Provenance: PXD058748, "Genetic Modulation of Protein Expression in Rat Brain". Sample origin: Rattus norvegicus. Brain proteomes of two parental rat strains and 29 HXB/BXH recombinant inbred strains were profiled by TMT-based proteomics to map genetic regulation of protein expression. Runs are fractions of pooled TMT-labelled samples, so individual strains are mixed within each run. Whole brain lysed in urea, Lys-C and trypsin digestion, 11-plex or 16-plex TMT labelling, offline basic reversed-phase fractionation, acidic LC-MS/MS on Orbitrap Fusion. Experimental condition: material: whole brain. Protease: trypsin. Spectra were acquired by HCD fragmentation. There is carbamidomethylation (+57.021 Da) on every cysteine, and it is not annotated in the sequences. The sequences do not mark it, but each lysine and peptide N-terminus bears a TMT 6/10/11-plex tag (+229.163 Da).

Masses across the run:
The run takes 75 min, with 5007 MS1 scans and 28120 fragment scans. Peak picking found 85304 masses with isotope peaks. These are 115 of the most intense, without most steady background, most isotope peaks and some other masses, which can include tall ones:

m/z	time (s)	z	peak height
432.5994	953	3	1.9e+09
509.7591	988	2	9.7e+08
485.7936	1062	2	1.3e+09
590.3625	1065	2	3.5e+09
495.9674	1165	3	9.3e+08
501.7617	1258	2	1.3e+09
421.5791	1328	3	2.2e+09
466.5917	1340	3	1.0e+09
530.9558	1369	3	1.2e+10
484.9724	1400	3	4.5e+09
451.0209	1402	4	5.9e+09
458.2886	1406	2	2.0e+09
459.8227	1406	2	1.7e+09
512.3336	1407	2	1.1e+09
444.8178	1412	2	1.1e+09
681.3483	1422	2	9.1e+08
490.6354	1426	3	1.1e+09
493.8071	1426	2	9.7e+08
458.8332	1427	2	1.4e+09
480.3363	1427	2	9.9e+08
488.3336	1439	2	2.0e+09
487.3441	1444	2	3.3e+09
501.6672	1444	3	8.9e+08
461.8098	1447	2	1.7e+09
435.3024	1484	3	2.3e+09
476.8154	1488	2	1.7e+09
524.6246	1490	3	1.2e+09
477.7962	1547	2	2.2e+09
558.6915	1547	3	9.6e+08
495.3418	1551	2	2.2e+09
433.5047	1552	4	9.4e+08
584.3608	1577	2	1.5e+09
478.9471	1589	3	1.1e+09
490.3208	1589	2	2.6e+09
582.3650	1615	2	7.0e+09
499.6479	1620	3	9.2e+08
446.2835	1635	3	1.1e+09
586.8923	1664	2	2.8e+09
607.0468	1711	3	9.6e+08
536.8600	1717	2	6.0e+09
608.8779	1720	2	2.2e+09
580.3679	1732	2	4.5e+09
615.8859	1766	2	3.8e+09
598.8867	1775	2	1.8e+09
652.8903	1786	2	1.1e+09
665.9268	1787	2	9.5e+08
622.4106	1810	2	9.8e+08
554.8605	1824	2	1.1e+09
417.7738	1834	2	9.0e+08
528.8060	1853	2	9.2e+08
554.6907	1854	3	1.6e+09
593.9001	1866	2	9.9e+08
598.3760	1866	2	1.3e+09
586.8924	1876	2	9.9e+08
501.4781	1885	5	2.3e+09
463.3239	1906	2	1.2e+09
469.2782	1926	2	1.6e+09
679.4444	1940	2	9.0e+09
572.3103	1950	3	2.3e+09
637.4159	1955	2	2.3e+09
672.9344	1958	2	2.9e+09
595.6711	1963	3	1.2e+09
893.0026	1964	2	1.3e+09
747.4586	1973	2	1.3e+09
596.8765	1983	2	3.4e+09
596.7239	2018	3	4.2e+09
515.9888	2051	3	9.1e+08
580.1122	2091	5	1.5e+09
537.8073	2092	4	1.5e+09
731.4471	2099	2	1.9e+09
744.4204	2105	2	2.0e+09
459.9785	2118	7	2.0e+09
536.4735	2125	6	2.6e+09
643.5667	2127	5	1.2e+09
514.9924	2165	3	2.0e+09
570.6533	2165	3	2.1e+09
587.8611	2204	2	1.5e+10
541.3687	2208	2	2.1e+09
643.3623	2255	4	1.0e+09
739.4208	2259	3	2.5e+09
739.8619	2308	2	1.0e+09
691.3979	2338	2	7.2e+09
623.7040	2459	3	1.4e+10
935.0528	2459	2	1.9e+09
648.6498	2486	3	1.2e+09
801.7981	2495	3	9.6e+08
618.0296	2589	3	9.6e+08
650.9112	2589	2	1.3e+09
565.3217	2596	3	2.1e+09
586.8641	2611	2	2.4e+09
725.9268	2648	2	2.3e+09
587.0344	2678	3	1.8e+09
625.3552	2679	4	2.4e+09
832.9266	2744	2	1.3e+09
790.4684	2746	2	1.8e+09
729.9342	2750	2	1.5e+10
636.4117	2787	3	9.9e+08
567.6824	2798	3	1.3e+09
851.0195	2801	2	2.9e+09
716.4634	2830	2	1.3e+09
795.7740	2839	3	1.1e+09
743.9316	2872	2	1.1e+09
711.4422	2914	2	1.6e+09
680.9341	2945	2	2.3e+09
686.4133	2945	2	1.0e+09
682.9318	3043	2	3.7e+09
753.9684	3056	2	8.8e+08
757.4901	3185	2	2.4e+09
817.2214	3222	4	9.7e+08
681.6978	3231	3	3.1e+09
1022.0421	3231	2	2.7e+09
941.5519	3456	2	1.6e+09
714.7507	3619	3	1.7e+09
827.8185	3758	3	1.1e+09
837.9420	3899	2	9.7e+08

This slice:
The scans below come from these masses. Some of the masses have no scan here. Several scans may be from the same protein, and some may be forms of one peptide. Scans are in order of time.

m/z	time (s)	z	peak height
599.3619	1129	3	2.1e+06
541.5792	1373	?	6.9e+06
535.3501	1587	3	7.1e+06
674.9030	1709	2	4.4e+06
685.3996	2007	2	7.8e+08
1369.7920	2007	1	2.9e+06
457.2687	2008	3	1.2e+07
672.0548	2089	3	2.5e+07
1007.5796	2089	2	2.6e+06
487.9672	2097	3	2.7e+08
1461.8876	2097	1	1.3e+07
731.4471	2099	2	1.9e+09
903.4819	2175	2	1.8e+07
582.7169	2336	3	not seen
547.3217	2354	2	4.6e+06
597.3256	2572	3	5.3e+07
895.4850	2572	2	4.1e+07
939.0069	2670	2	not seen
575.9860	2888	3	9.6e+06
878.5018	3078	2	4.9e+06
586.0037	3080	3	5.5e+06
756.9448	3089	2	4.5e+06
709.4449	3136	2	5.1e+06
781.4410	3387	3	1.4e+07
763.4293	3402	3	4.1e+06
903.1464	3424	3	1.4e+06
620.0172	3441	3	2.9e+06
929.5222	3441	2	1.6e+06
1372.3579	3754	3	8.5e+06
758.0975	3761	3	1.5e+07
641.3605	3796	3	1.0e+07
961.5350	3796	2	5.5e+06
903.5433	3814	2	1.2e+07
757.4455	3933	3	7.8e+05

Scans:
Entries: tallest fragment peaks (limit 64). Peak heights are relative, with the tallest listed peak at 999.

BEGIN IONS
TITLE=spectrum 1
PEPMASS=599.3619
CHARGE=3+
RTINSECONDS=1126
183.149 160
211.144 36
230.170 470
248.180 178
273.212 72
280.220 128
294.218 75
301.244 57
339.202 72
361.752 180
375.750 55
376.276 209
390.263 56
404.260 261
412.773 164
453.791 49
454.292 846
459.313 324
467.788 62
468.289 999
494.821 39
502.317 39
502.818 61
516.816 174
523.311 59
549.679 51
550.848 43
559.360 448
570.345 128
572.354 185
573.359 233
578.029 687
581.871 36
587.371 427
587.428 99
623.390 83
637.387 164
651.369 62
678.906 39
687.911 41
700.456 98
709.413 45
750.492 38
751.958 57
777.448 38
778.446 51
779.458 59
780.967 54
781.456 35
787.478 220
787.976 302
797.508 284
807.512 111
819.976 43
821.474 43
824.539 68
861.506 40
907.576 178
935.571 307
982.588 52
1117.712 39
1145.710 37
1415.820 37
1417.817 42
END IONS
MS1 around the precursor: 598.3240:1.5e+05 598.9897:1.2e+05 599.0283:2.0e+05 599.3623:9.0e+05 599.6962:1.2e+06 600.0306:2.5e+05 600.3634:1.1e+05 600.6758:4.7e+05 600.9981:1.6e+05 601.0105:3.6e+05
Leading candidate: KYGQPIQM[Oxidation]K
ID confidence: almost certain
Protein: Heat shock 70 kDa protein 4L (Hspa4l, F7F2F3)
Ions assigned: 230.170 [cleaved tag]; 294.218 [b(1)^2]; 339.202 [internal-QPI]; 375.750 [b(2)^2]; 376.276 [y(1)]; 404.260 [b(3)^2]; 459.313 [y(2)-64]; 468.289 [b(4)^2]; 516.816 [b(5)^2]; 523.311 [y(2)]; 573.359 [b(6)^2]; 578.029 [prec-64^3]; 587.371 [y(3)-64]; 587.428 [b(1)]; 637.387 [b(7)^2]; 651.369 [y(3)]; 700.456 [y(4)-64]; 750.492 [b(2)]; 797.508 [y(5)-64]; 807.512 [b(3)]; 861.506 [y(5)]; 907.576 [a(4)]; 935.571 [b(4)]; 982.588 [y(7)-64]; 1117.712 [a(6)]; 1145.710 [b(6)]

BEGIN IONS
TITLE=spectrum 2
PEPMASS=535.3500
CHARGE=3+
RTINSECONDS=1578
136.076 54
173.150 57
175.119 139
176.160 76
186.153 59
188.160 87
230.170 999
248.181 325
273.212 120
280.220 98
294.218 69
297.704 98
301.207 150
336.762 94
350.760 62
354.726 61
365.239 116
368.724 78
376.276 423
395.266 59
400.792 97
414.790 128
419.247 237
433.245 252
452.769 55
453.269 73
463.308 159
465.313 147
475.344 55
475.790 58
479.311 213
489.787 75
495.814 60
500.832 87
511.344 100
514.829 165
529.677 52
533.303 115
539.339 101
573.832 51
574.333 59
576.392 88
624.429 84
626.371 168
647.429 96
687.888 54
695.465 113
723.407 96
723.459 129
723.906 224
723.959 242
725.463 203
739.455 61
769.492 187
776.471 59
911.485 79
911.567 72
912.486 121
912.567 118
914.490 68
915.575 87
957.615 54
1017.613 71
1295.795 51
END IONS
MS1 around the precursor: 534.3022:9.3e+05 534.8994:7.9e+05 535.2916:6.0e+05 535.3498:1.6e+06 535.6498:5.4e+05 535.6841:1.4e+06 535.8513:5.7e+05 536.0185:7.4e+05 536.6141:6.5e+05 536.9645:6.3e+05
Leading candidate: KLQEALSK
ID confidence: almost certain
Protein: SECIS binding protein 2-like (Secisbp2l, D4A7V0)
Ions assigned: 230.170 [cleaved tag]; 294.218 [b(1)^2]; 350.760 [b(2)^2]; 376.276 [y(1)]; 414.790 [b(3)^2]; 452.769 [y(6)^2]; 463.308 [y(2)]; 479.311 [b(4)^2]; 514.829 [b(5)^2]; 529.677 [prec-17^3]; 576.392 [y(3)]; 647.429 [y(4)]; 776.471 [y(5)]; 957.615 [b(4)]; 1017.613 [y(7)]

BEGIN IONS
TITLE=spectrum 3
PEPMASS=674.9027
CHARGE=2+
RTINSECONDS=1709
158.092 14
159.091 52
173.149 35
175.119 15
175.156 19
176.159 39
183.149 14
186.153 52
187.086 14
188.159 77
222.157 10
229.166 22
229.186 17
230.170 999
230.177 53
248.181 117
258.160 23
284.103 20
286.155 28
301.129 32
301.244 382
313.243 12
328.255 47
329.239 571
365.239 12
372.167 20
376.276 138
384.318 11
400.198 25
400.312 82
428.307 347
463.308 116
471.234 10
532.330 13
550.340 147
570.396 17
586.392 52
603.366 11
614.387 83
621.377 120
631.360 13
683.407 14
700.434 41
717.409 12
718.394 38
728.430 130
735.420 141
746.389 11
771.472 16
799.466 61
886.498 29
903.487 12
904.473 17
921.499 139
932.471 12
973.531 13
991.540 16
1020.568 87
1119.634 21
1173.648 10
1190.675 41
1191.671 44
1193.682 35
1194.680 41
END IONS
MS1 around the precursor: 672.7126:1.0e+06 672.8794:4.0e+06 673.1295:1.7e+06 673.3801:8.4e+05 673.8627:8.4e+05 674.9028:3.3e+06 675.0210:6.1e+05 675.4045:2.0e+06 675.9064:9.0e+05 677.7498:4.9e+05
Leading candidate: VVWNASSK
ID confidence: almost certain
Protein: Zinc finger, MYND-type containing 8 (Zmynd8, A0A8I5XZV4)
Ions assigned: 159.091 [immonium W]; 230.170 [cleaved tag]; 258.160 [internal-VW-28]; 286.155 [internal-VW]; 301.129 [internal-WN]; 301.244 [a(1)]; 329.239 [b(1)]; 372.167 [internal-WNA]; 376.276 [y(1)]; 400.198 [internal-VWN]; 400.312 [a(2)]; 428.307 [b(2)]; 463.308 [y(2)]; 471.234 [internal-VWNA]; 532.330 [y(3)-18]; 550.340 [y(3)]; 586.392 [a(3)]; 603.366 [y(4)-18]; 614.387 [b(3)]; 621.377 [y(4)]; 700.434 [a(4)]; 717.409 [y(5)-18]; 718.394 [y(5)-17]; 728.430 [b(4)]; 735.420 [y(5)]; 771.472 [a(5)]; 799.466 [b(5)]; 886.498 [b(6)]; 903.487 [y(6)-18]; 904.473 [y(6)-17]; 921.499 [y(6)]; 973.531 [b(7)]; 1020.568 [y(7)]

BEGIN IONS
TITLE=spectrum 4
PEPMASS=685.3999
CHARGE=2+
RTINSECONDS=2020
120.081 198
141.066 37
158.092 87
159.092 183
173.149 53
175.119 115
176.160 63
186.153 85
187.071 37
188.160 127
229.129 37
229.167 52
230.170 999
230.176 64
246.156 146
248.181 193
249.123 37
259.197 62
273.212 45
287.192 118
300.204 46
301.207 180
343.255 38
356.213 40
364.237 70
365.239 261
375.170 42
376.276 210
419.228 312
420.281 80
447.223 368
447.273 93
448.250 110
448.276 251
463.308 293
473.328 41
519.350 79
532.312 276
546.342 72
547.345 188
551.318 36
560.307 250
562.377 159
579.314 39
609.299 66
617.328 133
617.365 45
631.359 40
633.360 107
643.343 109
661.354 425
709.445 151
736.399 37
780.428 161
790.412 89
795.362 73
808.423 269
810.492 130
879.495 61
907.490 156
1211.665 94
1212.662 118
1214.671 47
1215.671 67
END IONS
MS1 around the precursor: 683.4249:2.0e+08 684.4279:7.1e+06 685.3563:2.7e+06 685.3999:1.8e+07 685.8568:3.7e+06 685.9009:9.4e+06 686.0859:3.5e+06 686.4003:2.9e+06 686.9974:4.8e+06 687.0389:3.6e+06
Leading candidate: GCLTFVSK
ID confidence: almost certain
Protein: Actin-related protein 2/3 complex subunit 1A (Arpc1a, Q99PD4)
Ions assigned: 120.081 [immonium F]; 230.170 [cleaved tag]; 249.123 [internal-TF]; 259.197 [a(1)]; 287.192 [b(1)]; 375.170 [internal-CLT]; 376.276 [y(1)]; 419.228 [a(2)]; 447.223 [b(2)]; 463.308 [y(2)]; 532.312 [a(3)]; 560.307 [b(3)]; 562.377 [y(3)]; 633.360 [a(4)]; 643.343 [b(4)-18]; 661.354 [b(4)]; 709.445 [y(4)]; 780.428 [a(5)]; 790.412 [b(5)-18]; 808.423 [b(5)]; 810.492 [y(5)]; 879.495 [a(6)]; 907.490 [b(6)]

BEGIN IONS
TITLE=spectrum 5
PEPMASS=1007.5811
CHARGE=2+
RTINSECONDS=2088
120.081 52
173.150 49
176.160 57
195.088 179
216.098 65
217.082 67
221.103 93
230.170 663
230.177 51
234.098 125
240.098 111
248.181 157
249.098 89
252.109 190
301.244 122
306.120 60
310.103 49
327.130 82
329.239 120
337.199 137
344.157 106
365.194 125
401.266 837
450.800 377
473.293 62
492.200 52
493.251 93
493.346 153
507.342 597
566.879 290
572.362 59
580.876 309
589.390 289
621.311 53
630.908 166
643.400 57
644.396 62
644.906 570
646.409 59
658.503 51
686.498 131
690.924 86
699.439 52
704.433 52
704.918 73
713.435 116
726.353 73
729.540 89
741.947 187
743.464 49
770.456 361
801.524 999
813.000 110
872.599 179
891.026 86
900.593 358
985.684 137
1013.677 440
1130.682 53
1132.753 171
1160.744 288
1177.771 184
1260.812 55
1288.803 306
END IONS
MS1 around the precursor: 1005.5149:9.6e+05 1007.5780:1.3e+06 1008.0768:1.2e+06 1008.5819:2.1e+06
Leading candidate: VKDVLFQHGGIQQS
ID confidence: almost certain
Protein: Phosphopantothenoylcysteine decarboxylase (Ppcdc, A0A8I6A6H7)
Ions assigned: 120.081 [immonium F]; 195.088 [internal-HG]; 216.098 [y(2)-18]; 217.082 [y(2)-17]; 230.170 [cleaved tag]; 252.109 [internal-HGG]; 301.244 [a(1)]; 329.239 [b(1)]; 344.157 [y(3)-18]; 365.194 [internal-HGGI]; 473.293 [internal-KD]; 572.362 [internal-KDV]; 644.906 [b(7)^2]; 658.503 [a(2)]; 686.498 [b(2)]; 704.433 [b(8)-18^2]; 704.918 [b(8)-17^2]; 713.435 [b(8)^2]; 726.353 [y(7)]; 741.947 [b(9)^2]; 770.456 [b(10)^2]; 801.524 [b(3)]; 872.599 [a(4)]; 891.026 [b(12)^2]; 900.593 [b(4)]; 985.684 [a(5)]; 1013.677 [b(5)]; 1132.753 [a(6)]; 1160.744 [b(6)]; 1260.812 [a(7)]; 1288.803 [b(7)]

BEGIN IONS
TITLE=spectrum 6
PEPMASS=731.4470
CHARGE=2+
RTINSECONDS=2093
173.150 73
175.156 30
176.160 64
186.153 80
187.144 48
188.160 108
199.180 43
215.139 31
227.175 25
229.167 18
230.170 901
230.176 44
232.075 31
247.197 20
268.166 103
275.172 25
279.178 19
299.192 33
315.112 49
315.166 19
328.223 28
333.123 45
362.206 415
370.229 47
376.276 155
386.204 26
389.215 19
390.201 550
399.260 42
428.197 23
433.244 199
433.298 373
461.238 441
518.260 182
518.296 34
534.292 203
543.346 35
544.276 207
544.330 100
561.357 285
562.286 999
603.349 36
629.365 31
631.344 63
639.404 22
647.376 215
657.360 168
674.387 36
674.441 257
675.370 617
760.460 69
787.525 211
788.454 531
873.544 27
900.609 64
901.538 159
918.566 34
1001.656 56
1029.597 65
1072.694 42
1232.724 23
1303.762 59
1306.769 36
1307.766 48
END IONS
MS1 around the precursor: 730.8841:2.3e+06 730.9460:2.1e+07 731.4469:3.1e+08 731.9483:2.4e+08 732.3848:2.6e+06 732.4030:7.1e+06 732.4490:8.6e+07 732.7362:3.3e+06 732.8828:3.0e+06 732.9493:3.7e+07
Leading candidate: CATILLQGK
ID confidence: almost certain
Protein: Sodium/potassium-transporting ATPase subunit alpha-3 (Atp1a3, P06687)
Ions assigned: 187.144 [internal-TI-28]; 199.180 [internal-IL-28]; 215.139 [internal-TI]; 227.175 [internal-IL]; 230.170 [cleaved tag]; 328.223 [internal-TIL]; 362.206 [a(1)]; 376.276 [y(1)]; 390.201 [b(1)]; 399.260 [internal-ATIL]; 433.244 [a(2)]; 433.298 [y(2)]; 461.238 [b(2)]; 534.292 [a(3)]; 543.346 [y(3)-18]; 544.276 [b(3)-18]; 544.330 [y(3)-17]; 561.357 [y(3)]; 562.286 [b(3)]; 647.376 [a(4)]; 657.360 [b(4)-18]; 674.441 [y(4)]; 675.370 [b(4)]; 760.460 [a(5)]; 787.525 [y(5)]; 788.454 [b(5)]; 873.544 [a(6)]; 900.609 [y(6)]; 901.538 [b(6)]; 1001.656 [y(7)]; 1029.597 [b(7)]; 1072.694 [y(8)]

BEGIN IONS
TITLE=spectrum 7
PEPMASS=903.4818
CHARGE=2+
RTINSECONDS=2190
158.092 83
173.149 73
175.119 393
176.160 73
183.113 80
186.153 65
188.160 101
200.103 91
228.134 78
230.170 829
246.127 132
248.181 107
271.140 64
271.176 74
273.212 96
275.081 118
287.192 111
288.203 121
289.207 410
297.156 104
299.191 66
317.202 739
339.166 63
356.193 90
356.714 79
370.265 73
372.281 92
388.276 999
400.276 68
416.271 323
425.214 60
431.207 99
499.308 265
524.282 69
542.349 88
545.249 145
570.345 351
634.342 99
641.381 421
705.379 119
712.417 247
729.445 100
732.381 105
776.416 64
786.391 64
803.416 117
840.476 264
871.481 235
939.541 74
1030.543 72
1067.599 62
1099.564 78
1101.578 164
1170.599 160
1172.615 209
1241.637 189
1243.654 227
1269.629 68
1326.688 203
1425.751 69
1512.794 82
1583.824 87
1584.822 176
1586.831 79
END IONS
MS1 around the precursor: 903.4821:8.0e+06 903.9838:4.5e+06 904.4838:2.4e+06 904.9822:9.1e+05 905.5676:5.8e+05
Leading candidate: SVM[Oxidation]AAAQVAGLNCLR
ID confidence: almost certain
Protein: Heat shock 70 kDa protein 4L (Hspa4l, F7F2F3)
Ions assigned: 158.092 [y(1)-17]; 175.119 [y(1)]; 200.103 [internal-AQ]; 228.134 [internal-QV]; 230.170 [cleaved tag]; 271.140 [internal-AAQ]; 271.176 [y(2)-17]; 275.081 [internal-NC]; 288.203 [y(2)]; 289.207 [a(1)]; 317.202 [b(1)]; 356.193 [internal-QVAG]; 388.276 [a(2)]; 416.271 [b(2)]; 431.207 [y(3)-17]; 499.308 [b(3)-64]; 545.249 [y(4)-17]; 570.345 [b(4)-64]; 634.342 [b(4)]; 641.381 [b(5)-64]; 705.379 [b(5)]; 712.417 [b(6)-64]; 732.381 [y(6)]; 776.416 [b(6)]; 786.391 [y(7)-17]; 803.416 [y(7)]; 840.476 [b(7)-64]; 871.481 [prec-64^2]; 939.541 [b(8)-64]; 1030.543 [y(9)]; 1067.599 [b(10)-64]; 1101.578 [y(10)]; 1172.615 [y(11)]; 1243.654 [y(12)]; 1326.688 [y(13)-64]; 1425.751 [y(14)-64]

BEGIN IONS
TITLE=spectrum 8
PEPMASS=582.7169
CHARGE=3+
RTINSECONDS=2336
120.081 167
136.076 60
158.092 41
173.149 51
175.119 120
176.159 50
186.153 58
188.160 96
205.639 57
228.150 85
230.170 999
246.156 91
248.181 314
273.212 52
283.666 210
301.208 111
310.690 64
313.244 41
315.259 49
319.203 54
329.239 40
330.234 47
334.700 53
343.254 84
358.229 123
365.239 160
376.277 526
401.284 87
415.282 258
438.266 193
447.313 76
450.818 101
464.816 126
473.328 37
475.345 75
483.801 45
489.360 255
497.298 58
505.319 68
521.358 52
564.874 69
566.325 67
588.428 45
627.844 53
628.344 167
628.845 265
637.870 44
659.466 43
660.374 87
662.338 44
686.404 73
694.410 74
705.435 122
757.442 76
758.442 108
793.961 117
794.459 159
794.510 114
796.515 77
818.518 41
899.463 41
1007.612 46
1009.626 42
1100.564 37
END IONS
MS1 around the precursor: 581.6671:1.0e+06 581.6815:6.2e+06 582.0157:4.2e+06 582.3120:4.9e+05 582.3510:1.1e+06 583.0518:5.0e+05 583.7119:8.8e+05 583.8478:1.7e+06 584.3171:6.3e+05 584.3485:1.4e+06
Leading candidate: LKEVISLEK
ID confidence: almost certain
Protein: Gigaxonin (Gan, A6IZH1)
Ions assigned: 230.170 [cleaved tag]; 315.259 [a(1)]; 343.254 [b(1)]; 376.277 [y(1)]; 415.282 [b(3)^2]; 464.816 [b(4)^2]; 505.319 [y(2)]; 521.358 [b(5)^2]; 564.874 [b(6)^2]; 705.435 [y(4)]; 818.518 [y(5)]

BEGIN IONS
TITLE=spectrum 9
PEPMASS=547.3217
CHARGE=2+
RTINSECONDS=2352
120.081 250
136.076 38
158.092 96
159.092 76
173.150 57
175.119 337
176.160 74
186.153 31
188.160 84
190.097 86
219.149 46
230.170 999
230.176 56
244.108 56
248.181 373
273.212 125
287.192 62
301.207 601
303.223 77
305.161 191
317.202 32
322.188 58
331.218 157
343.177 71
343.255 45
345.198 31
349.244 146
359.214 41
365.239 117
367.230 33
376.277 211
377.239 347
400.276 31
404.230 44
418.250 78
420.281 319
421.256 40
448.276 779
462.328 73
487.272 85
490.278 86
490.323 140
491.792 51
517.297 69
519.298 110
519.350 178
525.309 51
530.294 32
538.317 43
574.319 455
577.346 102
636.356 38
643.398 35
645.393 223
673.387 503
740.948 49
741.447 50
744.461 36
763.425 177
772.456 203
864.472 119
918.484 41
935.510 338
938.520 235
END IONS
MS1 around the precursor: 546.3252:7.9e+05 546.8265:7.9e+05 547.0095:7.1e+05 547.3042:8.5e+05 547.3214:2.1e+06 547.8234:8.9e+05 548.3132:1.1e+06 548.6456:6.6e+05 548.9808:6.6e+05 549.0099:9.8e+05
Leading candidate: TWGVVFR
ID confidence: almost certain
Protein: Tryptophan 5-hydroxylase 2 (Tph2, Q8CGU9)
Ions assigned: 120.081 [immonium F]; 158.092 [y(1)-17]; 159.092 [immonium W]; 175.119 [y(1)]; 230.170 [cleaved tag]; 303.223 [a(1)]; 305.161 [y(2)-17]; 322.188 [y(2)]; 331.218 [b(1)]; 343.177 [internal-WGV]; 404.230 [y(3)-17]; 421.256 [y(3)]; 517.297 [b(2)]; 538.317 [prec-18^2]; 574.319 [b(3)]; 577.346 [y(5)]; 645.393 [a(4)]; 673.387 [b(4)]; 744.461 [a(5)]; 763.425 [y(6)]; 772.456 [b(5)]

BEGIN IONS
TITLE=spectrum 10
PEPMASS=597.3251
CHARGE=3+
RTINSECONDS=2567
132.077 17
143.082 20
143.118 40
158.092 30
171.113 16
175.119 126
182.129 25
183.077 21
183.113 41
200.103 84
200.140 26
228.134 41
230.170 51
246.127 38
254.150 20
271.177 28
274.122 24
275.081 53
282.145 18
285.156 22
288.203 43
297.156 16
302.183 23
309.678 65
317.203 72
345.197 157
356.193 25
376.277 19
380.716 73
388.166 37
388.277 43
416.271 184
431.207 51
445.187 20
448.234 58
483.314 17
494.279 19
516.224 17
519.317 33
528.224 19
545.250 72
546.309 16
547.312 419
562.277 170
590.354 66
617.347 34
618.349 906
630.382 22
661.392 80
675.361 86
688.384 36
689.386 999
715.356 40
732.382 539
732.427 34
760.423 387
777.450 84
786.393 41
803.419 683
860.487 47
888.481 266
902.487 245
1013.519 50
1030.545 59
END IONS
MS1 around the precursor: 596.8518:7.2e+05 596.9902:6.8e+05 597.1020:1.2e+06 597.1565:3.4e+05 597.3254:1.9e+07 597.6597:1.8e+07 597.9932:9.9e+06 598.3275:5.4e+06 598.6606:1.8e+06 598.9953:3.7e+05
Relative to scan 7, the neutral mass is about 16.00 Da lighter. The peaks in common include that scan's b(1), b(2), y(1), y(2), y(6), y(7) and y(9). Moved by the same mass: that scan's b(4) to 618.349, b(5) to 689.386, b(6) to 760.423.
Leading candidate: SVMAAAQVAGLNCLR
ID confidence: almost certain
Protein: Heat shock 70 kDa protein 4L (Hspa4l, F7F2F3)
Ions assigned: 143.082 [internal-AA]; 143.118 [internal-VA-28]; 158.092 [y(1)-17]; 171.113 [internal-VA]; 175.119 [y(1)]; 200.103 [internal-AQ]; 200.140 [internal-QV-28]; 228.134 [internal-QV]; 230.170 [cleaved tag]; 246.127 [internal-CL-28]; 271.177 [y(2)-17]; 274.122 [internal-CL]; 275.081 [internal-NC]; 285.156 [internal-GLN]; 288.203 [y(2)]; 317.203 [b(1)]; 356.193 [internal-QVAG]; 388.166 [internal-LNC]; 388.277 [a(2)]; 416.271 [b(2)]; 431.207 [y(3)-17]; 445.187 [internal-GLNC]; 448.234 [y(3)]; 519.317 [a(3)]; 545.250 [y(4)-17]; 547.312 [b(3)]; 562.277 [y(4)]; 590.354 [a(4)]; 618.349 [b(4)]; 661.392 [a(5)]; 675.361 [y(5)]; 689.386 [b(5)]; 715.356 [y(6)-17]; 732.382 [y(6)]; 732.427 [a(6)]; 760.423 [b(6)]; 786.393 [y(7)-17]; 803.419 [y(7)]; 860.487 [a(7)]; 888.481 [b(7)]; 902.487 [y(8)]; 1013.519 [y(9)-17]; 1030.545 [y(9)]

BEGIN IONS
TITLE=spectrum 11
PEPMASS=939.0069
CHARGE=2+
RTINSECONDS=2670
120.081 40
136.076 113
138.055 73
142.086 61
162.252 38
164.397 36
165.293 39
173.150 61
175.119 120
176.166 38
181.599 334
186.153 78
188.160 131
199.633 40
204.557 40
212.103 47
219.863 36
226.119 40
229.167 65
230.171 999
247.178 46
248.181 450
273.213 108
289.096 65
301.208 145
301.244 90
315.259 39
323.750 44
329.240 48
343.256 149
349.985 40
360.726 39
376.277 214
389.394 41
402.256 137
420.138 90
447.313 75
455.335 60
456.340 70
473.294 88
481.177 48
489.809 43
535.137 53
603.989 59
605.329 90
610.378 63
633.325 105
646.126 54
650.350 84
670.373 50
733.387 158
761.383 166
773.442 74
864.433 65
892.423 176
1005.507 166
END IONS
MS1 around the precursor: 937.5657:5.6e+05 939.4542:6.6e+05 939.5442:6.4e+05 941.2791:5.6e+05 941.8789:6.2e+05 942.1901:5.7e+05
Leading candidate: ATACQMLVYYAK
ID confidence: almost certain
Protein: Ran-binding protein 6 (Ranbp6, D4A634)
Ions assigned: 136.076 [immonium Y]; 230.171 [cleaved tag]; 273.213 [a(1)]; 301.208 [b(1)]; 376.277 [y(1)]; 402.256 [b(2)]; 420.138 [internal-CQM]; 447.313 [y(2)]; 473.294 [b(3)]; 605.329 [a(4)]; 610.378 [y(3)]; 633.325 [b(4)]; 733.387 [a(5)]; 761.383 [b(5)]; 773.442 [y(4)]; 864.433 [a(6)]; 892.423 [b(6)]; 1005.507 [b(7)]

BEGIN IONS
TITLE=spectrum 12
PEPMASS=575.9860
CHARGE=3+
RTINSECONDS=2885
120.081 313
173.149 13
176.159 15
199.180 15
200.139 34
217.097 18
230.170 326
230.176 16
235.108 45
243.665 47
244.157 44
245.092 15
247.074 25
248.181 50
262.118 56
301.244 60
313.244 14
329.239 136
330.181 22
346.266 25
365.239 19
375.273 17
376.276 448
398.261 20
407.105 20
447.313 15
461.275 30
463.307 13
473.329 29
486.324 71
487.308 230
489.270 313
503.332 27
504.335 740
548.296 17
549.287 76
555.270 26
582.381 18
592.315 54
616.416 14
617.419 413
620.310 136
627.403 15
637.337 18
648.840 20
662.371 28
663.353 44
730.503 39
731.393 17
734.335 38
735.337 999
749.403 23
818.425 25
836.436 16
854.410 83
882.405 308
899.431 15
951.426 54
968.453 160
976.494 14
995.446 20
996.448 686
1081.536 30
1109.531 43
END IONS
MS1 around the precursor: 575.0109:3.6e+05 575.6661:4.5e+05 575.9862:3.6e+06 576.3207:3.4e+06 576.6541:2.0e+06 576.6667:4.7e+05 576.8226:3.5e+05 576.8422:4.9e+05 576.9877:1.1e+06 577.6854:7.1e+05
Leading candidate: VCMDFNIIQK
ID confidence: almost certain
Protein: Isoleucine--tRNA ligase, cytoplasmic (Iars1, F1LS86)
Ions assigned: 120.081 [immonium F]; 230.170 [cleaved tag]; 244.157 [y(2)-17^2]; 247.074 [internal-MD]; 262.118 [internal-FN]; 301.244 [a(1)]; 329.239 [b(1)]; 376.276 [y(1)]; 407.105 [internal-CMD]; 461.275 [a(2)]; 486.324 [y(2)-18]; 487.308 [y(2)-17]; 489.270 [b(2)]; 504.335 [y(2)]; 592.315 [a(3)]; 617.419 [y(3)]; 620.310 [b(3)]; 730.503 [y(4)]; 735.337 [b(4)]; 854.410 [a(5)]; 882.405 [b(5)]; 968.453 [a(6)]; 996.448 [b(6)]; 1081.536 [a(7)]; 1109.531 [b(7)]

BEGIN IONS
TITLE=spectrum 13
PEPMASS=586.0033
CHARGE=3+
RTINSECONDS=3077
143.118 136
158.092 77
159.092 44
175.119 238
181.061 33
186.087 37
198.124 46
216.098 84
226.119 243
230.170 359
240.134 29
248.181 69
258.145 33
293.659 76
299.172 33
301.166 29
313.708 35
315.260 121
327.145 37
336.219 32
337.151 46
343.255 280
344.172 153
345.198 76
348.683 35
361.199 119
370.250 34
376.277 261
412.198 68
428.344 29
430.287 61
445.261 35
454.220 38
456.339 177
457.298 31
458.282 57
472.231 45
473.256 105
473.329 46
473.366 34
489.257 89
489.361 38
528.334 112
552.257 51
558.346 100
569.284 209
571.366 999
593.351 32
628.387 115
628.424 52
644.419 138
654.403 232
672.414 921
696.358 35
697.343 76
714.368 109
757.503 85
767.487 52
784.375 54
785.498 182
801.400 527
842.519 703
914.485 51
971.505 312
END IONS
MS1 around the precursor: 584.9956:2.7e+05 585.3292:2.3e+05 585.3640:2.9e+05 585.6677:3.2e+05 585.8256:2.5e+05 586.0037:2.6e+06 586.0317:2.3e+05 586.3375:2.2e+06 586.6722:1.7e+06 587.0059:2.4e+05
Leading candidate: LLDTIGISQPQWR
ID confidence: almost certain
Protein: Multifunctional protein CAD (Cad, A0A8I5ZMM2)
Ions assigned: 158.092 [y(1)-17]; 159.092 [immonium W]; 175.119 [y(1)]; 198.124 [internal-QP-28]; 216.098 [internal-SQ]; 226.119 [internal-QP]; 230.170 [cleaved tag]; 240.134 [internal-GIS-18]; 258.145 [internal-GIS]; 293.659 [y(4)^2]; 315.260 [a(1)]; 343.255 [b(1)]; 344.172 [y(2)-17]; 361.199 [y(2)]; 412.198 [internal-PQW]; 428.344 [a(2)]; 456.339 [b(2)]; 472.231 [y(3)-17]; 489.257 [y(3)]; 569.284 [y(4)-17]; 571.366 [b(3)]; 644.419 [a(4)]; 654.403 [b(4)-18]; 672.414 [b(4)]; 697.343 [y(5)-17]; 714.368 [y(5)]; 757.503 [a(5)]; 767.487 [b(5)-18]; 784.375 [y(6)-17]; 785.498 [b(5)]; 801.400 [y(6)]; 842.519 [b(6)]; 914.485 [y(7)]; 971.505 [y(8)]

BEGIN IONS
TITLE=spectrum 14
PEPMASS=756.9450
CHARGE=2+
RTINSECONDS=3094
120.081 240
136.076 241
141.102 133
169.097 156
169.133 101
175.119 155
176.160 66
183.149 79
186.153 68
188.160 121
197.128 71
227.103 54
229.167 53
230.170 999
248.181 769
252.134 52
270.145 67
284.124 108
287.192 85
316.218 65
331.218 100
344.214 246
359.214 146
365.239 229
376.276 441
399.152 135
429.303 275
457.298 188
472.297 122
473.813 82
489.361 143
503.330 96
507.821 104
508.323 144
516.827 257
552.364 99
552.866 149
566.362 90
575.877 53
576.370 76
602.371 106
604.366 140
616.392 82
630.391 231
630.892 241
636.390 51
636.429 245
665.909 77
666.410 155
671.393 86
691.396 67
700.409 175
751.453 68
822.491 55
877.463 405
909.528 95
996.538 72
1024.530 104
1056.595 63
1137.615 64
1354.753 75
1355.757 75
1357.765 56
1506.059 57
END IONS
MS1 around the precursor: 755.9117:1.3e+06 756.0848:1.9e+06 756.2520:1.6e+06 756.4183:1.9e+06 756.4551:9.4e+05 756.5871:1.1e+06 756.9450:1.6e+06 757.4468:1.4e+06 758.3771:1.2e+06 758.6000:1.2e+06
Leading candidate: GGIFSADFLK
ID confidence: almost certain
Protein: BCL2 interacting protein 3 (Bnip3, Q9ET45)
Ions assigned: 120.081 [immonium F]; 230.170 [cleaved tag]; 287.192 [b(1)]; 316.218 [a(2)]; 344.214 [b(2)]; 376.276 [y(1)]; 429.303 [a(3)]; 457.298 [b(3)]; 489.361 [y(2)]; 576.370 [a(4)]; 604.366 [b(4)]; 636.429 [y(3)]; 691.396 [b(5)]; 751.453 [y(4)]; 822.491 [y(5)]; 877.463 [b(7)]; 909.528 [y(6)]; 996.538 [a(8)]; 1024.530 [b(8)]; 1056.595 [y(7)]; 1137.615 [b(9)]

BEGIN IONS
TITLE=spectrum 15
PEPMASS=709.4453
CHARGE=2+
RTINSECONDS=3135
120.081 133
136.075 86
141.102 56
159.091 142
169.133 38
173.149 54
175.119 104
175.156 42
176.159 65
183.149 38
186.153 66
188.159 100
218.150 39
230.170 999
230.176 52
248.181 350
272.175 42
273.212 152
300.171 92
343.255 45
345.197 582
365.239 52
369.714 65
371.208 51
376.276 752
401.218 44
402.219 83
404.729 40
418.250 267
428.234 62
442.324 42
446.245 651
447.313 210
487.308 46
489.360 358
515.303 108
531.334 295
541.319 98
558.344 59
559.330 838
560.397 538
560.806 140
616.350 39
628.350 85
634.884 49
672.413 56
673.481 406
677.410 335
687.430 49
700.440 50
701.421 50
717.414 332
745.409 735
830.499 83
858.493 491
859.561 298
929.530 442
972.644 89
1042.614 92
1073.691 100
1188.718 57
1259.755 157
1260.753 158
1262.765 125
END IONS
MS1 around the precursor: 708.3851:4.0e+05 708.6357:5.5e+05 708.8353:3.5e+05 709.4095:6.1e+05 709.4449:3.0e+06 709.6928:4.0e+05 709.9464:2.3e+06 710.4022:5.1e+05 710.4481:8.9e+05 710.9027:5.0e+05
Leading candidate: DTLWLALK
ID confidence: almost certain
Protein: Protein dispatched homolog 2 (Disp2, D3ZBZ6)
Ions assigned: 159.091 [immonium W]; 230.170 [cleaved tag]; 272.175 [internal-LW-28]; 300.171 [internal-LW]; 345.197 [b(1)]; 371.208 [internal-WLA]; 376.276 [y(1)]; 401.218 [internal-TLW]; 418.250 [a(2)]; 428.234 [b(2)-18]; 446.245 [b(2)]; 489.360 [y(2)]; 531.334 [a(3)]; 541.319 [b(3)-18]; 559.330 [b(3)]; 560.397 [y(3)]; 673.481 [y(4)]; 700.440 [prec-18^2]; 717.414 [a(4)]; 745.409 [b(4)]; 830.499 [a(5)]; 858.493 [b(5)]; 859.561 [y(5)]; 929.530 [b(6)]; 972.644 [y(6)]; 1042.614 [b(7)]; 1073.691 [y(7)]

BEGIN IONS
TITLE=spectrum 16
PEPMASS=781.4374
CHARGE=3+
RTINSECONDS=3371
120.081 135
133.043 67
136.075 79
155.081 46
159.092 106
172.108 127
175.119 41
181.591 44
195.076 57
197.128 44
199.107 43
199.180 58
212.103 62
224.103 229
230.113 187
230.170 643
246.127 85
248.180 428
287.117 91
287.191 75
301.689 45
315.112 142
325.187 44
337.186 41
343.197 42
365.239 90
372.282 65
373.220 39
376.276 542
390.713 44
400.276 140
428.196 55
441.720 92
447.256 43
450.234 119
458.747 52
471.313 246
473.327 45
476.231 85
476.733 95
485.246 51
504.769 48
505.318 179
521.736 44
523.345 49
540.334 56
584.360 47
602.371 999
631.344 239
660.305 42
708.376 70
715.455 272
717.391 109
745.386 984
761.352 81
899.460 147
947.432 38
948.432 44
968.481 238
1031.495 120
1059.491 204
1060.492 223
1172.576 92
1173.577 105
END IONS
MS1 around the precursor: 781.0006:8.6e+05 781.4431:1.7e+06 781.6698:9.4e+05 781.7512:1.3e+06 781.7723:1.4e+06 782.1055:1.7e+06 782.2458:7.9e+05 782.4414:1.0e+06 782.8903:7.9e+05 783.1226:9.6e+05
Leading candidate: GLACNPGCIITQILPEK
ID confidence: almost certain
Protein: Alpha-galactosidase (Gla, A0ABK0LNX9)
Ions assigned: 133.043 [immonium C(cam)]; 155.081 [internal-PG]; 212.103 [internal-NP]; 230.113 [internal-TQ]; 230.170 [cleaved tag]; 287.191 [b(1)]; 301.689 [y(3)^2]; 315.112 [internal-PGC]; 325.187 [internal-ITQ-18]; 343.197 [internal-ITQ]; 372.282 [a(2)]; 376.276 [y(1)]; 400.276 [b(2)]; 428.196 [internal-PGCI]; 471.313 [b(3)]; 505.318 [y(2)]; 584.360 [y(3)-18]; 602.371 [y(3)]; 631.344 [b(4)]; 715.455 [y(4)]; 717.391 [a(5)]; 745.386 [b(5)]; 899.460 [b(7)]; 1031.495 [a(8)]; 1059.491 [b(8)]; 1060.492 [b(8)+i]; 1172.576 [b(9)]; 1173.577 [b(9)+i]

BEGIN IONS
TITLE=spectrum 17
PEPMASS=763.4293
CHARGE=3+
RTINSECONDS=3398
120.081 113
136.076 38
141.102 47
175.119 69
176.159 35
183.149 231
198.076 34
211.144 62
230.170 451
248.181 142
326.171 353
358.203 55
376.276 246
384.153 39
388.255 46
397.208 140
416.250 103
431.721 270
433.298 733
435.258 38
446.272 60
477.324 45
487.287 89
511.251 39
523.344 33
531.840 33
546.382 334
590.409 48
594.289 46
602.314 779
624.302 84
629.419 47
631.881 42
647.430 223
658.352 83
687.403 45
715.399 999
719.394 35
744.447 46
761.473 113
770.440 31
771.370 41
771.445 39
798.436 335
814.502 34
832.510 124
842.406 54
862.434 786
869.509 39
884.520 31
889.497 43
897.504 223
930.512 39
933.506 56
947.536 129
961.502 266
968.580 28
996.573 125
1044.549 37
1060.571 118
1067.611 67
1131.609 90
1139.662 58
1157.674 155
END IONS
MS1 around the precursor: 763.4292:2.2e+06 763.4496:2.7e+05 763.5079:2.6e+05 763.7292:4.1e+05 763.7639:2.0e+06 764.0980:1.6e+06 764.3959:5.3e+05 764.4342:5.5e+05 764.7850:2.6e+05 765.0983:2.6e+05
Leading candidate: WADLM[Oxidation]VVAPLDANTLGK
ID confidence: almost certain
Protein: Phosphopantothenoylcysteine decarboxylase (Ppcdc, A0A8I6A6H7)
Ions assigned: 183.149 [internal-PL-28]; 211.144 [internal-PL]; 230.170 [cleaved tag]; 326.171 [internal-PLD]; 376.276 [y(1)]; 388.255 [a(1)]; 397.208 [internal-APLD]; 416.250 [b(1)]; 433.298 [y(2)]; 487.287 [b(2)]; 511.251 [internal-PLDAN]; 546.382 [y(3)]; 602.314 [b(3)]; 629.419 [y(4)-18]; 647.430 [y(4)]; 687.403 [a(4)]; 715.399 [b(4)]; 744.447 [y(5)-17]; 761.473 [y(5)]; 798.436 [b(5)-64]; 814.502 [y(6)-18]; 832.510 [y(6)]; 862.434 [b(5)]; 897.504 [b(6)-64]; 930.512 [y(7)-17]; 933.506 [a(6)]; 947.536 [y(7)]; 961.502 [b(6)]; 996.573 [b(7)-64]; 1060.571 [b(7)]; 1067.611 [b(8)-64]; 1131.609 [b(8)]; 1139.662 [y(9)-18]; 1157.674 [y(9)]

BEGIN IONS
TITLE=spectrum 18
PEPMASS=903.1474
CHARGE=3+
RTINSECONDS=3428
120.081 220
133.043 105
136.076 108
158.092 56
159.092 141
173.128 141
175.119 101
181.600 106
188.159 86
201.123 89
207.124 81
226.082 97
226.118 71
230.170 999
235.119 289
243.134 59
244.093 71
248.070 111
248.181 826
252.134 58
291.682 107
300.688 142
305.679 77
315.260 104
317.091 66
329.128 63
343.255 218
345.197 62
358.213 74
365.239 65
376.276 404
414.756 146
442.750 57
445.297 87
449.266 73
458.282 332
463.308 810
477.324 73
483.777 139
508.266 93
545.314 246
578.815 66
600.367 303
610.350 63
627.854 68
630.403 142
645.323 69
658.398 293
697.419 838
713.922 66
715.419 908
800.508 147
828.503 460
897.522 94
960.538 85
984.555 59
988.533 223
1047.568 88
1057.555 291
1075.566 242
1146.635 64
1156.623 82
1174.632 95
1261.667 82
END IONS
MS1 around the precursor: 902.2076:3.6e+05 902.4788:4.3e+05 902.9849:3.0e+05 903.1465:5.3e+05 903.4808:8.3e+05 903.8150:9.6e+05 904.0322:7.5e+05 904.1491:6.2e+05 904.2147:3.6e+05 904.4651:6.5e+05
Leading candidate: LDSLGLCSVSCSLEFIPHSK
ID confidence: almost certain
Protein: Translational activator of cytochrome c oxidase 1 (Taco1, B2RYT9)
Ions assigned: 120.081 [immonium F]; 133.043 [immonium C(cam)]; 173.128 [internal-SL-28]; 201.123 [internal-SL]; 207.124 [internal-PH-28]; 230.170 [cleaved tag]; 235.119 [internal-PH]; 243.134 [internal-LE]; 248.070 [internal-CS]; 291.682 [y(3)-18^2]; 300.688 [y(3)^2]; 315.260 [a(1)]; 343.255 [b(1)]; 358.213 [internal-FIP]; 376.276 [y(1)]; 445.297 [y(2)-18]; 458.282 [b(2)]; 463.308 [y(2)]; 545.314 [b(3)]; 600.367 [y(3)]; 630.403 [a(4)]; 658.398 [b(4)]; 697.419 [y(4)]; 715.419 [b(5)]; 800.508 [a(6)]; 828.503 [b(6)]; 960.538 [a(7)]; 988.533 [b(7)]; 1047.568 [a(8)]; 1057.555 [b(8)-18]; 1075.566 [b(8)]; 1146.635 [a(9)]; 1156.623 [b(9)-18]; 1174.632 [b(9)]; 1261.667 [b(10)]

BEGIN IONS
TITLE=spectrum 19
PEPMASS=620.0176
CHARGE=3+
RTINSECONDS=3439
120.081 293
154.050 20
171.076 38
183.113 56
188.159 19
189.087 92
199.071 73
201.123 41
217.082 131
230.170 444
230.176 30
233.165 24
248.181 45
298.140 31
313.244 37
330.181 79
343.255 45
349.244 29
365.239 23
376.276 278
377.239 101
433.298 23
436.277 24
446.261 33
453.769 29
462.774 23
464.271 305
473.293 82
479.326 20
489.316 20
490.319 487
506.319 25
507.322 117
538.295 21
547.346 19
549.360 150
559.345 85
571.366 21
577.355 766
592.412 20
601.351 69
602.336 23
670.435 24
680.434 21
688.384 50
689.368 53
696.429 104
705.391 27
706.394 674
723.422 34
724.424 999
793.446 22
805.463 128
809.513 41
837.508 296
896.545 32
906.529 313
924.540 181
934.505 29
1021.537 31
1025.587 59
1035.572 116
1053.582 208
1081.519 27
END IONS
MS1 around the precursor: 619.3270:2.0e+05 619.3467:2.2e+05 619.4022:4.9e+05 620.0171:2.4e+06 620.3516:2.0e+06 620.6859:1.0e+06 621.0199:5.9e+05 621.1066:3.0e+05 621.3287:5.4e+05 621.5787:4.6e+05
Leading candidate: FSIFLSEVSENK
ID confidence: almost certain
Protein: RCG37902 (Lrrc8b, A6K5Q4)
Ions assigned: 120.081 [immonium F]; 183.113 [internal-SI-18]; 189.087 [internal-SE-28]; 199.071 [internal-SE-18]; 201.123 [internal-SI]; 217.082 [internal-SE]; 230.170 [cleaved tag]; 349.244 [a(1)]; 376.276 [y(1)]; 377.239 [b(1)]; 436.277 [a(2)]; 446.261 [b(2)-18]; 464.271 [b(2)]; 473.293 [y(2)-17]; 490.319 [y(2)]; 549.360 [a(3)]; 559.345 [b(3)-18]; 577.355 [b(3)]; 601.351 [y(3)-18]; 602.336 [y(3)-17]; 688.384 [y(4)-18]; 689.368 [y(4)-17]; 696.429 [a(4)]; 706.394 [y(4)]; 724.424 [b(4)]; 805.463 [y(5)]; 809.513 [a(5)]; 837.508 [b(5)]; 896.545 [a(6)]; 906.529 [b(6)-18]; 924.540 [b(6)]; 934.505 [y(6)]; 1021.537 [y(7)]; 1025.587 [a(7)]; 1035.572 [b(7)-18]; 1053.582 [b(7)]

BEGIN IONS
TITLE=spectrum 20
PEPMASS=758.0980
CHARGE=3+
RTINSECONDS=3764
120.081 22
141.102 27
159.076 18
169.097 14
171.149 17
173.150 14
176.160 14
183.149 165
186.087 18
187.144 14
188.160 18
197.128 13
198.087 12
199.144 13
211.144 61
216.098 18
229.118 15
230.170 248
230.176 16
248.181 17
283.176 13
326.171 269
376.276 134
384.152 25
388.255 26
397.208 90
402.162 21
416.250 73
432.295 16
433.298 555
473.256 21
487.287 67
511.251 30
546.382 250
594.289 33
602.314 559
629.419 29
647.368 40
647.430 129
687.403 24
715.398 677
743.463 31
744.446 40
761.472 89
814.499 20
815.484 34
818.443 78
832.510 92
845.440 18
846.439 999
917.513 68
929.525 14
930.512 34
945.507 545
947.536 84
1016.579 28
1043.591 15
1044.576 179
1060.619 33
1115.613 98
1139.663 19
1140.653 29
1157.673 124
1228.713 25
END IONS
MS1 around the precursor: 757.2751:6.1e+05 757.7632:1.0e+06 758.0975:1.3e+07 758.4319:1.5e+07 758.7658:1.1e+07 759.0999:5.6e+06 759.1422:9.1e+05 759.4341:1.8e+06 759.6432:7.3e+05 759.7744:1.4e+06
Relative to scan 17, this peptide measures about 15.99 Da lighter. The peaks in common include that scan's y(1), y(2), y(3), y(4), y(5), y(6), y(7) and y(9). Moved by the same mass: scan 17's b(5) to 846.439, b(6) to 945.507, b(7) to 1044.576, b(8) to 1115.613.
Leading candidate: WADLMVVAPLDANTLGK
ID confidence: almost certain
Protein: Phosphopantothenoylcysteine decarboxylase (Ppcdc, A0A8I6A6H7)
Ions assigned: 141.102 [internal-AP-28]; 169.097 [internal-AP]; 171.149 [internal-VV-28]; 183.149 [internal-PL-28]; 186.087 [internal-AN]; 198.087 [internal-NT-18]; 199.144 [internal-VV]; 211.144 [internal-PL]; 216.098 [internal-NT]; 229.118 [internal-DL]; 230.170 [cleaved tag]; 326.171 [internal-PLD]; 376.276 [y(1)]; 388.255 [a(1)]; 397.208 [internal-APLD]; 402.162 [internal-DANT]; 416.250 [b(1)]; 433.298 [y(2)]; 487.287 [b(2)]; 511.251 [internal-PLDAN]; 546.382 [y(3)]; 602.314 [b(3)]; 629.419 [y(4)-18]; 647.430 [y(4)]; 687.403 [a(4)]; 715.398 [b(4)]; 743.463 [y(5)-18]; 744.446 [y(5)-17]; 761.472 [y(5)]; 814.499 [y(6)-18]; 815.484 [y(6)-17]; 818.443 [a(5)]; 832.510 [y(6)]; 846.439 [b(5)]; 917.513 [a(6)]; 929.525 [y(7)-18]; 930.512 [y(7)-17]; 945.507 [b(6)]; 947.536 [y(7)]; 1016.579 [a(7)]; 1043.591 [y(8)-17]; 1044.576 [b(7)]; 1060.619 [y(8)]; 1115.613 [b(8)]; 1139.663 [y(9)-18]; 1140.653 [y(9)-17]; 1157.673 [y(9)]; 1228.713 [y(10)]

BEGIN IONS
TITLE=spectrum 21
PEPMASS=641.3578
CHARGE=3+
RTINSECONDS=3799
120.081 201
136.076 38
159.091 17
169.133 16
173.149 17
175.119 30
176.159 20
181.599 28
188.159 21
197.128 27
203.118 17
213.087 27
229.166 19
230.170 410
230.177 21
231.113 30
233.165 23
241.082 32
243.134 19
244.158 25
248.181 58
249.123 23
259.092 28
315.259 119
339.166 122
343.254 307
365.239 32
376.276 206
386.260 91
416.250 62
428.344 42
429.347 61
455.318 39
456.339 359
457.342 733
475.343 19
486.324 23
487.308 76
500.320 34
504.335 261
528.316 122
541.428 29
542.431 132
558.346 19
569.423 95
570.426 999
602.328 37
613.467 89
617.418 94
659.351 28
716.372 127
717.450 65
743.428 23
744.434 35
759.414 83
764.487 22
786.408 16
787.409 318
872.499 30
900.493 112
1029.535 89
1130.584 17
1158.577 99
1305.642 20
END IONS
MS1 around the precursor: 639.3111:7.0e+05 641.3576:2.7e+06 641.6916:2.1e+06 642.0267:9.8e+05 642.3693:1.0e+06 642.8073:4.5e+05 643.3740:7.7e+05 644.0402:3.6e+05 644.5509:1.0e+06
Leading candidate: WWGGAIEEFIQK
ID confidence: almost certain
Protein: Phospholipase D1 (Pld1, P70496)
Ions assigned: 120.081 [immonium F]; 159.091 [immonium W]; 230.170 [cleaved tag]; 244.158 [y(2)-17^2]; 376.276 [y(1)]; 416.250 [b(1)]; 486.324 [y(2)-18]; 487.308 [y(2)-17]; 504.335 [y(2)]; 602.328 [b(2)]; 617.418 [y(3)]; 659.351 [b(3)]; 716.372 [b(4)]; 759.414 [a(5)]; 764.487 [y(4)]; 787.409 [b(5)]; 872.499 [a(6)]; 900.493 [b(6)]; 1029.535 [b(7)]; 1130.584 [a(8)]; 1158.577 [b(8)]; 1305.642 [b(9)]

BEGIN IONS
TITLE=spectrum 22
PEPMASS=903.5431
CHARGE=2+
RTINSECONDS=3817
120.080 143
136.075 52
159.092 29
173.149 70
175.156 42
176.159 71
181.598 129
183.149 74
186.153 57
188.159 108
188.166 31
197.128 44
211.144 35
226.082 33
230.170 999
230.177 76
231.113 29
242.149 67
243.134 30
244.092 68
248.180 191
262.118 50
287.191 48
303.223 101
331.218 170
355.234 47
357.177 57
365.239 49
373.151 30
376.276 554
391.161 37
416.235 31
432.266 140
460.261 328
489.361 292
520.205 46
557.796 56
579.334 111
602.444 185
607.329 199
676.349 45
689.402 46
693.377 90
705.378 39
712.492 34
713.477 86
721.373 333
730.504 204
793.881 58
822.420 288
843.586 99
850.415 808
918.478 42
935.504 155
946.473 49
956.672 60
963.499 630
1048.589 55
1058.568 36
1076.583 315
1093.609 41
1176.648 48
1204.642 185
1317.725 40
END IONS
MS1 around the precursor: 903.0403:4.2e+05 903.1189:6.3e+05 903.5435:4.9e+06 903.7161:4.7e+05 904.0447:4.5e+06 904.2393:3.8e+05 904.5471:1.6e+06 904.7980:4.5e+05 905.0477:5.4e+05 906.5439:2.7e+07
Leading candidate: TEFNELIQLLK
ID confidence: almost certain
Protein: Tryptophan 5-hydroxylase 2 (Tph2, Q8CGU9)
Ions assigned: 120.080 [immonium F]; 226.082 [internal-NE-18]; 230.170 [cleaved tag]; 242.149 [internal-IQ]; 243.134 [internal-EL]; 244.092 [internal-NE]; 262.118 [internal-FN]; 303.223 [a(1)]; 331.218 [b(1)]; 355.234 [internal-LIQ]; 357.177 [internal-NEL]; 373.151 [internal-EFN-18]; 376.276 [y(1)]; 391.161 [internal-EFN]; 432.266 [a(2)]; 460.261 [b(2)]; 489.361 [y(2)]; 520.205 [internal-EFNE]; 579.334 [a(3)]; 602.444 [y(3)]; 607.329 [b(3)]; 693.377 [a(4)]; 712.492 [y(4)-18]; 713.477 [y(4)-17]; 721.373 [b(4)]; 730.504 [y(4)]; 822.420 [a(5)]; 843.586 [y(5)]; 850.415 [b(5)]; 935.504 [a(6)]; 946.473 [b(6)-17]; 956.672 [y(6)]; 963.499 [b(6)]; 1048.589 [a(7)]; 1058.568 [b(7)-18]; 1076.583 [b(7)]; 1176.648 [a(8)]; 1204.642 [b(8)]; 1317.725 [b(9)]

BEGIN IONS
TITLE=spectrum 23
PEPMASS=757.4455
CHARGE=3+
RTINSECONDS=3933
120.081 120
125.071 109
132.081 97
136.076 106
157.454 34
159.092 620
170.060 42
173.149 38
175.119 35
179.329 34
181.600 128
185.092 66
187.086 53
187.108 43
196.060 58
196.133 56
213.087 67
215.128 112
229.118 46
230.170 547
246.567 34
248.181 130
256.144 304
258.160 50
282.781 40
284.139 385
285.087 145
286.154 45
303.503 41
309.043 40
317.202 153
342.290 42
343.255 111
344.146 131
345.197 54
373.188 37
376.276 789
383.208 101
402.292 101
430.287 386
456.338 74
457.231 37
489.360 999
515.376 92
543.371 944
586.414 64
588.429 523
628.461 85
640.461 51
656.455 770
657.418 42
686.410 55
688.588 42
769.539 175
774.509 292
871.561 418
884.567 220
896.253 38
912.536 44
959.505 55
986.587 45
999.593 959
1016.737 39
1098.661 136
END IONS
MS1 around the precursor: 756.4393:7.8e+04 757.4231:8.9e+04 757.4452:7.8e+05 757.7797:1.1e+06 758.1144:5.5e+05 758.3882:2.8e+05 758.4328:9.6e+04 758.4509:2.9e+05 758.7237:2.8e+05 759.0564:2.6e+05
Leading candidate: SLLILDDVWDPWVLK
ID confidence: almost certain
Protein: Apoptotic protease-activating factor 1 (Apaf1, Q9EPV5)
Ions assigned: 159.092 [immonium W]; 185.092 [internal-DP-28]; 213.087 [internal-DP]; 229.118 [internal-LD]; 230.170 [cleaved tag]; 256.144 [internal-PW-28]; 258.160 [internal-VW-28]; 284.139 [internal-PW]; 286.154 [internal-VW]; 317.202 [b(1)]; 344.146 [internal-LDD]; 376.276 [y(1)]; 383.208 [internal-PWV]; 402.292 [a(2)]; 430.287 [b(2)]; 457.231 [internal-ILDD]; 489.360 [y(2)]; 515.376 [a(3)]; 543.371 [b(3)]; 588.429 [y(3)]; 628.461 [a(4)]; 656.455 [b(4)]; 769.539 [b(5)]; 774.509 [y(4)]; 871.561 [y(5)]; 884.567 [b(6)]; 986.587 [y(6)]; 999.593 [b(7)]; 1098.661 [b(8)]

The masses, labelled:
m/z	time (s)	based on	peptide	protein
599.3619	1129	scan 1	KYGQPIQM[Oxidation]K	Hspa4l
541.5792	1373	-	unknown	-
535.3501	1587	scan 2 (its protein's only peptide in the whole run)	KLQEALSK	Secisbp2l (rests on one peptide)
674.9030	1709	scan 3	VVWNASSK	Zmynd8
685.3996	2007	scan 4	GCLTFVSK	Arpc1a
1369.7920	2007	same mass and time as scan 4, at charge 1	GCLTFVSK	Arpc1a
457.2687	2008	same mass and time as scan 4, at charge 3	GCLTFVSK	Arpc1a
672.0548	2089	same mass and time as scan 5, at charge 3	VKDVLFQHGGIQQS	Ppcdc
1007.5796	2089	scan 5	VKDVLFQHGGIQQS	Ppcdc
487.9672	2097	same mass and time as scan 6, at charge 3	CATILLQGK	Atp1a3
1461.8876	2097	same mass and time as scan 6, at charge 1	CATILLQGK	Atp1a3
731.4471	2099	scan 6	CATILLQGK	Atp1a3
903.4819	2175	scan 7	SVM[Oxidation]AAAQVAGLNCLR	Hspa4l
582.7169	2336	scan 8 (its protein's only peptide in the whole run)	LKEVISLEK	Gan (rests on one peptide)
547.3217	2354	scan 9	TWGVVFR	Tph2
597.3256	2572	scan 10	SVMAAAQVAGLNCLR	Hspa4l
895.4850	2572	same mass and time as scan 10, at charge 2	SVMAAAQVAGLNCLR	Hspa4l
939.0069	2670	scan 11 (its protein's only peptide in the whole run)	ATACQMLVYYAK	Ranbp6 (rests on one peptide)
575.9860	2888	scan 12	VCMDFNIIQK	Iars1
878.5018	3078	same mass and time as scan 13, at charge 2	LLDTIGISQPQWR	Cad
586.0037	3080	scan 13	LLDTIGISQPQWR	Cad
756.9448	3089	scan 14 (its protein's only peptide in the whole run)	GGIFSADFLK	Bnip3 (rests on one peptide)
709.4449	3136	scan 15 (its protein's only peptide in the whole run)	DTLWLALK	Disp2 (rests on one peptide)
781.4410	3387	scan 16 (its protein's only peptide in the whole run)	GLACNPGCIITQILPEK	Gla (rests on one peptide)
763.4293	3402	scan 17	WADLM[Oxidation]VVAPLDANTLGK	Ppcdc
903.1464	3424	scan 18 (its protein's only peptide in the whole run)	LDSLGLCSVSCSLEFIPHSK	Taco1 (rests on one peptide)
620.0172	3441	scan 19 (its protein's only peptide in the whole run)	FSIFLSEVSENK	Lrrc8b (rests on one peptide)
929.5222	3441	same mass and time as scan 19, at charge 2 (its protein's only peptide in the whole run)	FSIFLSEVSENK	Lrrc8b (rests on one peptide)
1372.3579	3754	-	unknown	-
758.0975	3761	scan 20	WADLMVVAPLDANTLGK	Ppcdc
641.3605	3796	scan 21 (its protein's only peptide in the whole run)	WWGGAIEEFIQK	Pld1 (rests on one peptide)
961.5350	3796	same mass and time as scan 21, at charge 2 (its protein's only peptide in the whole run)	WWGGAIEEFIQK	Pld1 (rests on one peptide)
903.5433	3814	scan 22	TEFNELIQLLK	Tph2
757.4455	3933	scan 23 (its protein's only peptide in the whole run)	SLLILDDVWDPWVLK	Apaf1 (rests on one peptide)

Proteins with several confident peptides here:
- Scans 1, 7 and 10: 2 peptides of Heat shock 70 kDa protein 4L (Hspa4l, F7F2F3). These scans cover residues 334-348 and 862-870 of its 1017 residues.
- Scans 5, 17 and 20: 2 peptides of Phosphopantothenoylcysteine decarboxylase (Ppcdc, A0A8I6A6H7). These scans cover residues 151-167 and 248-261 of its 261 residues.
- Scans 9 and 22: 2 peptides of Tryptophan 5-hydroxylase 2 (Tph2, Q8CGU9). These scans cover residues 112-122 and 214-220 of its 485 residues.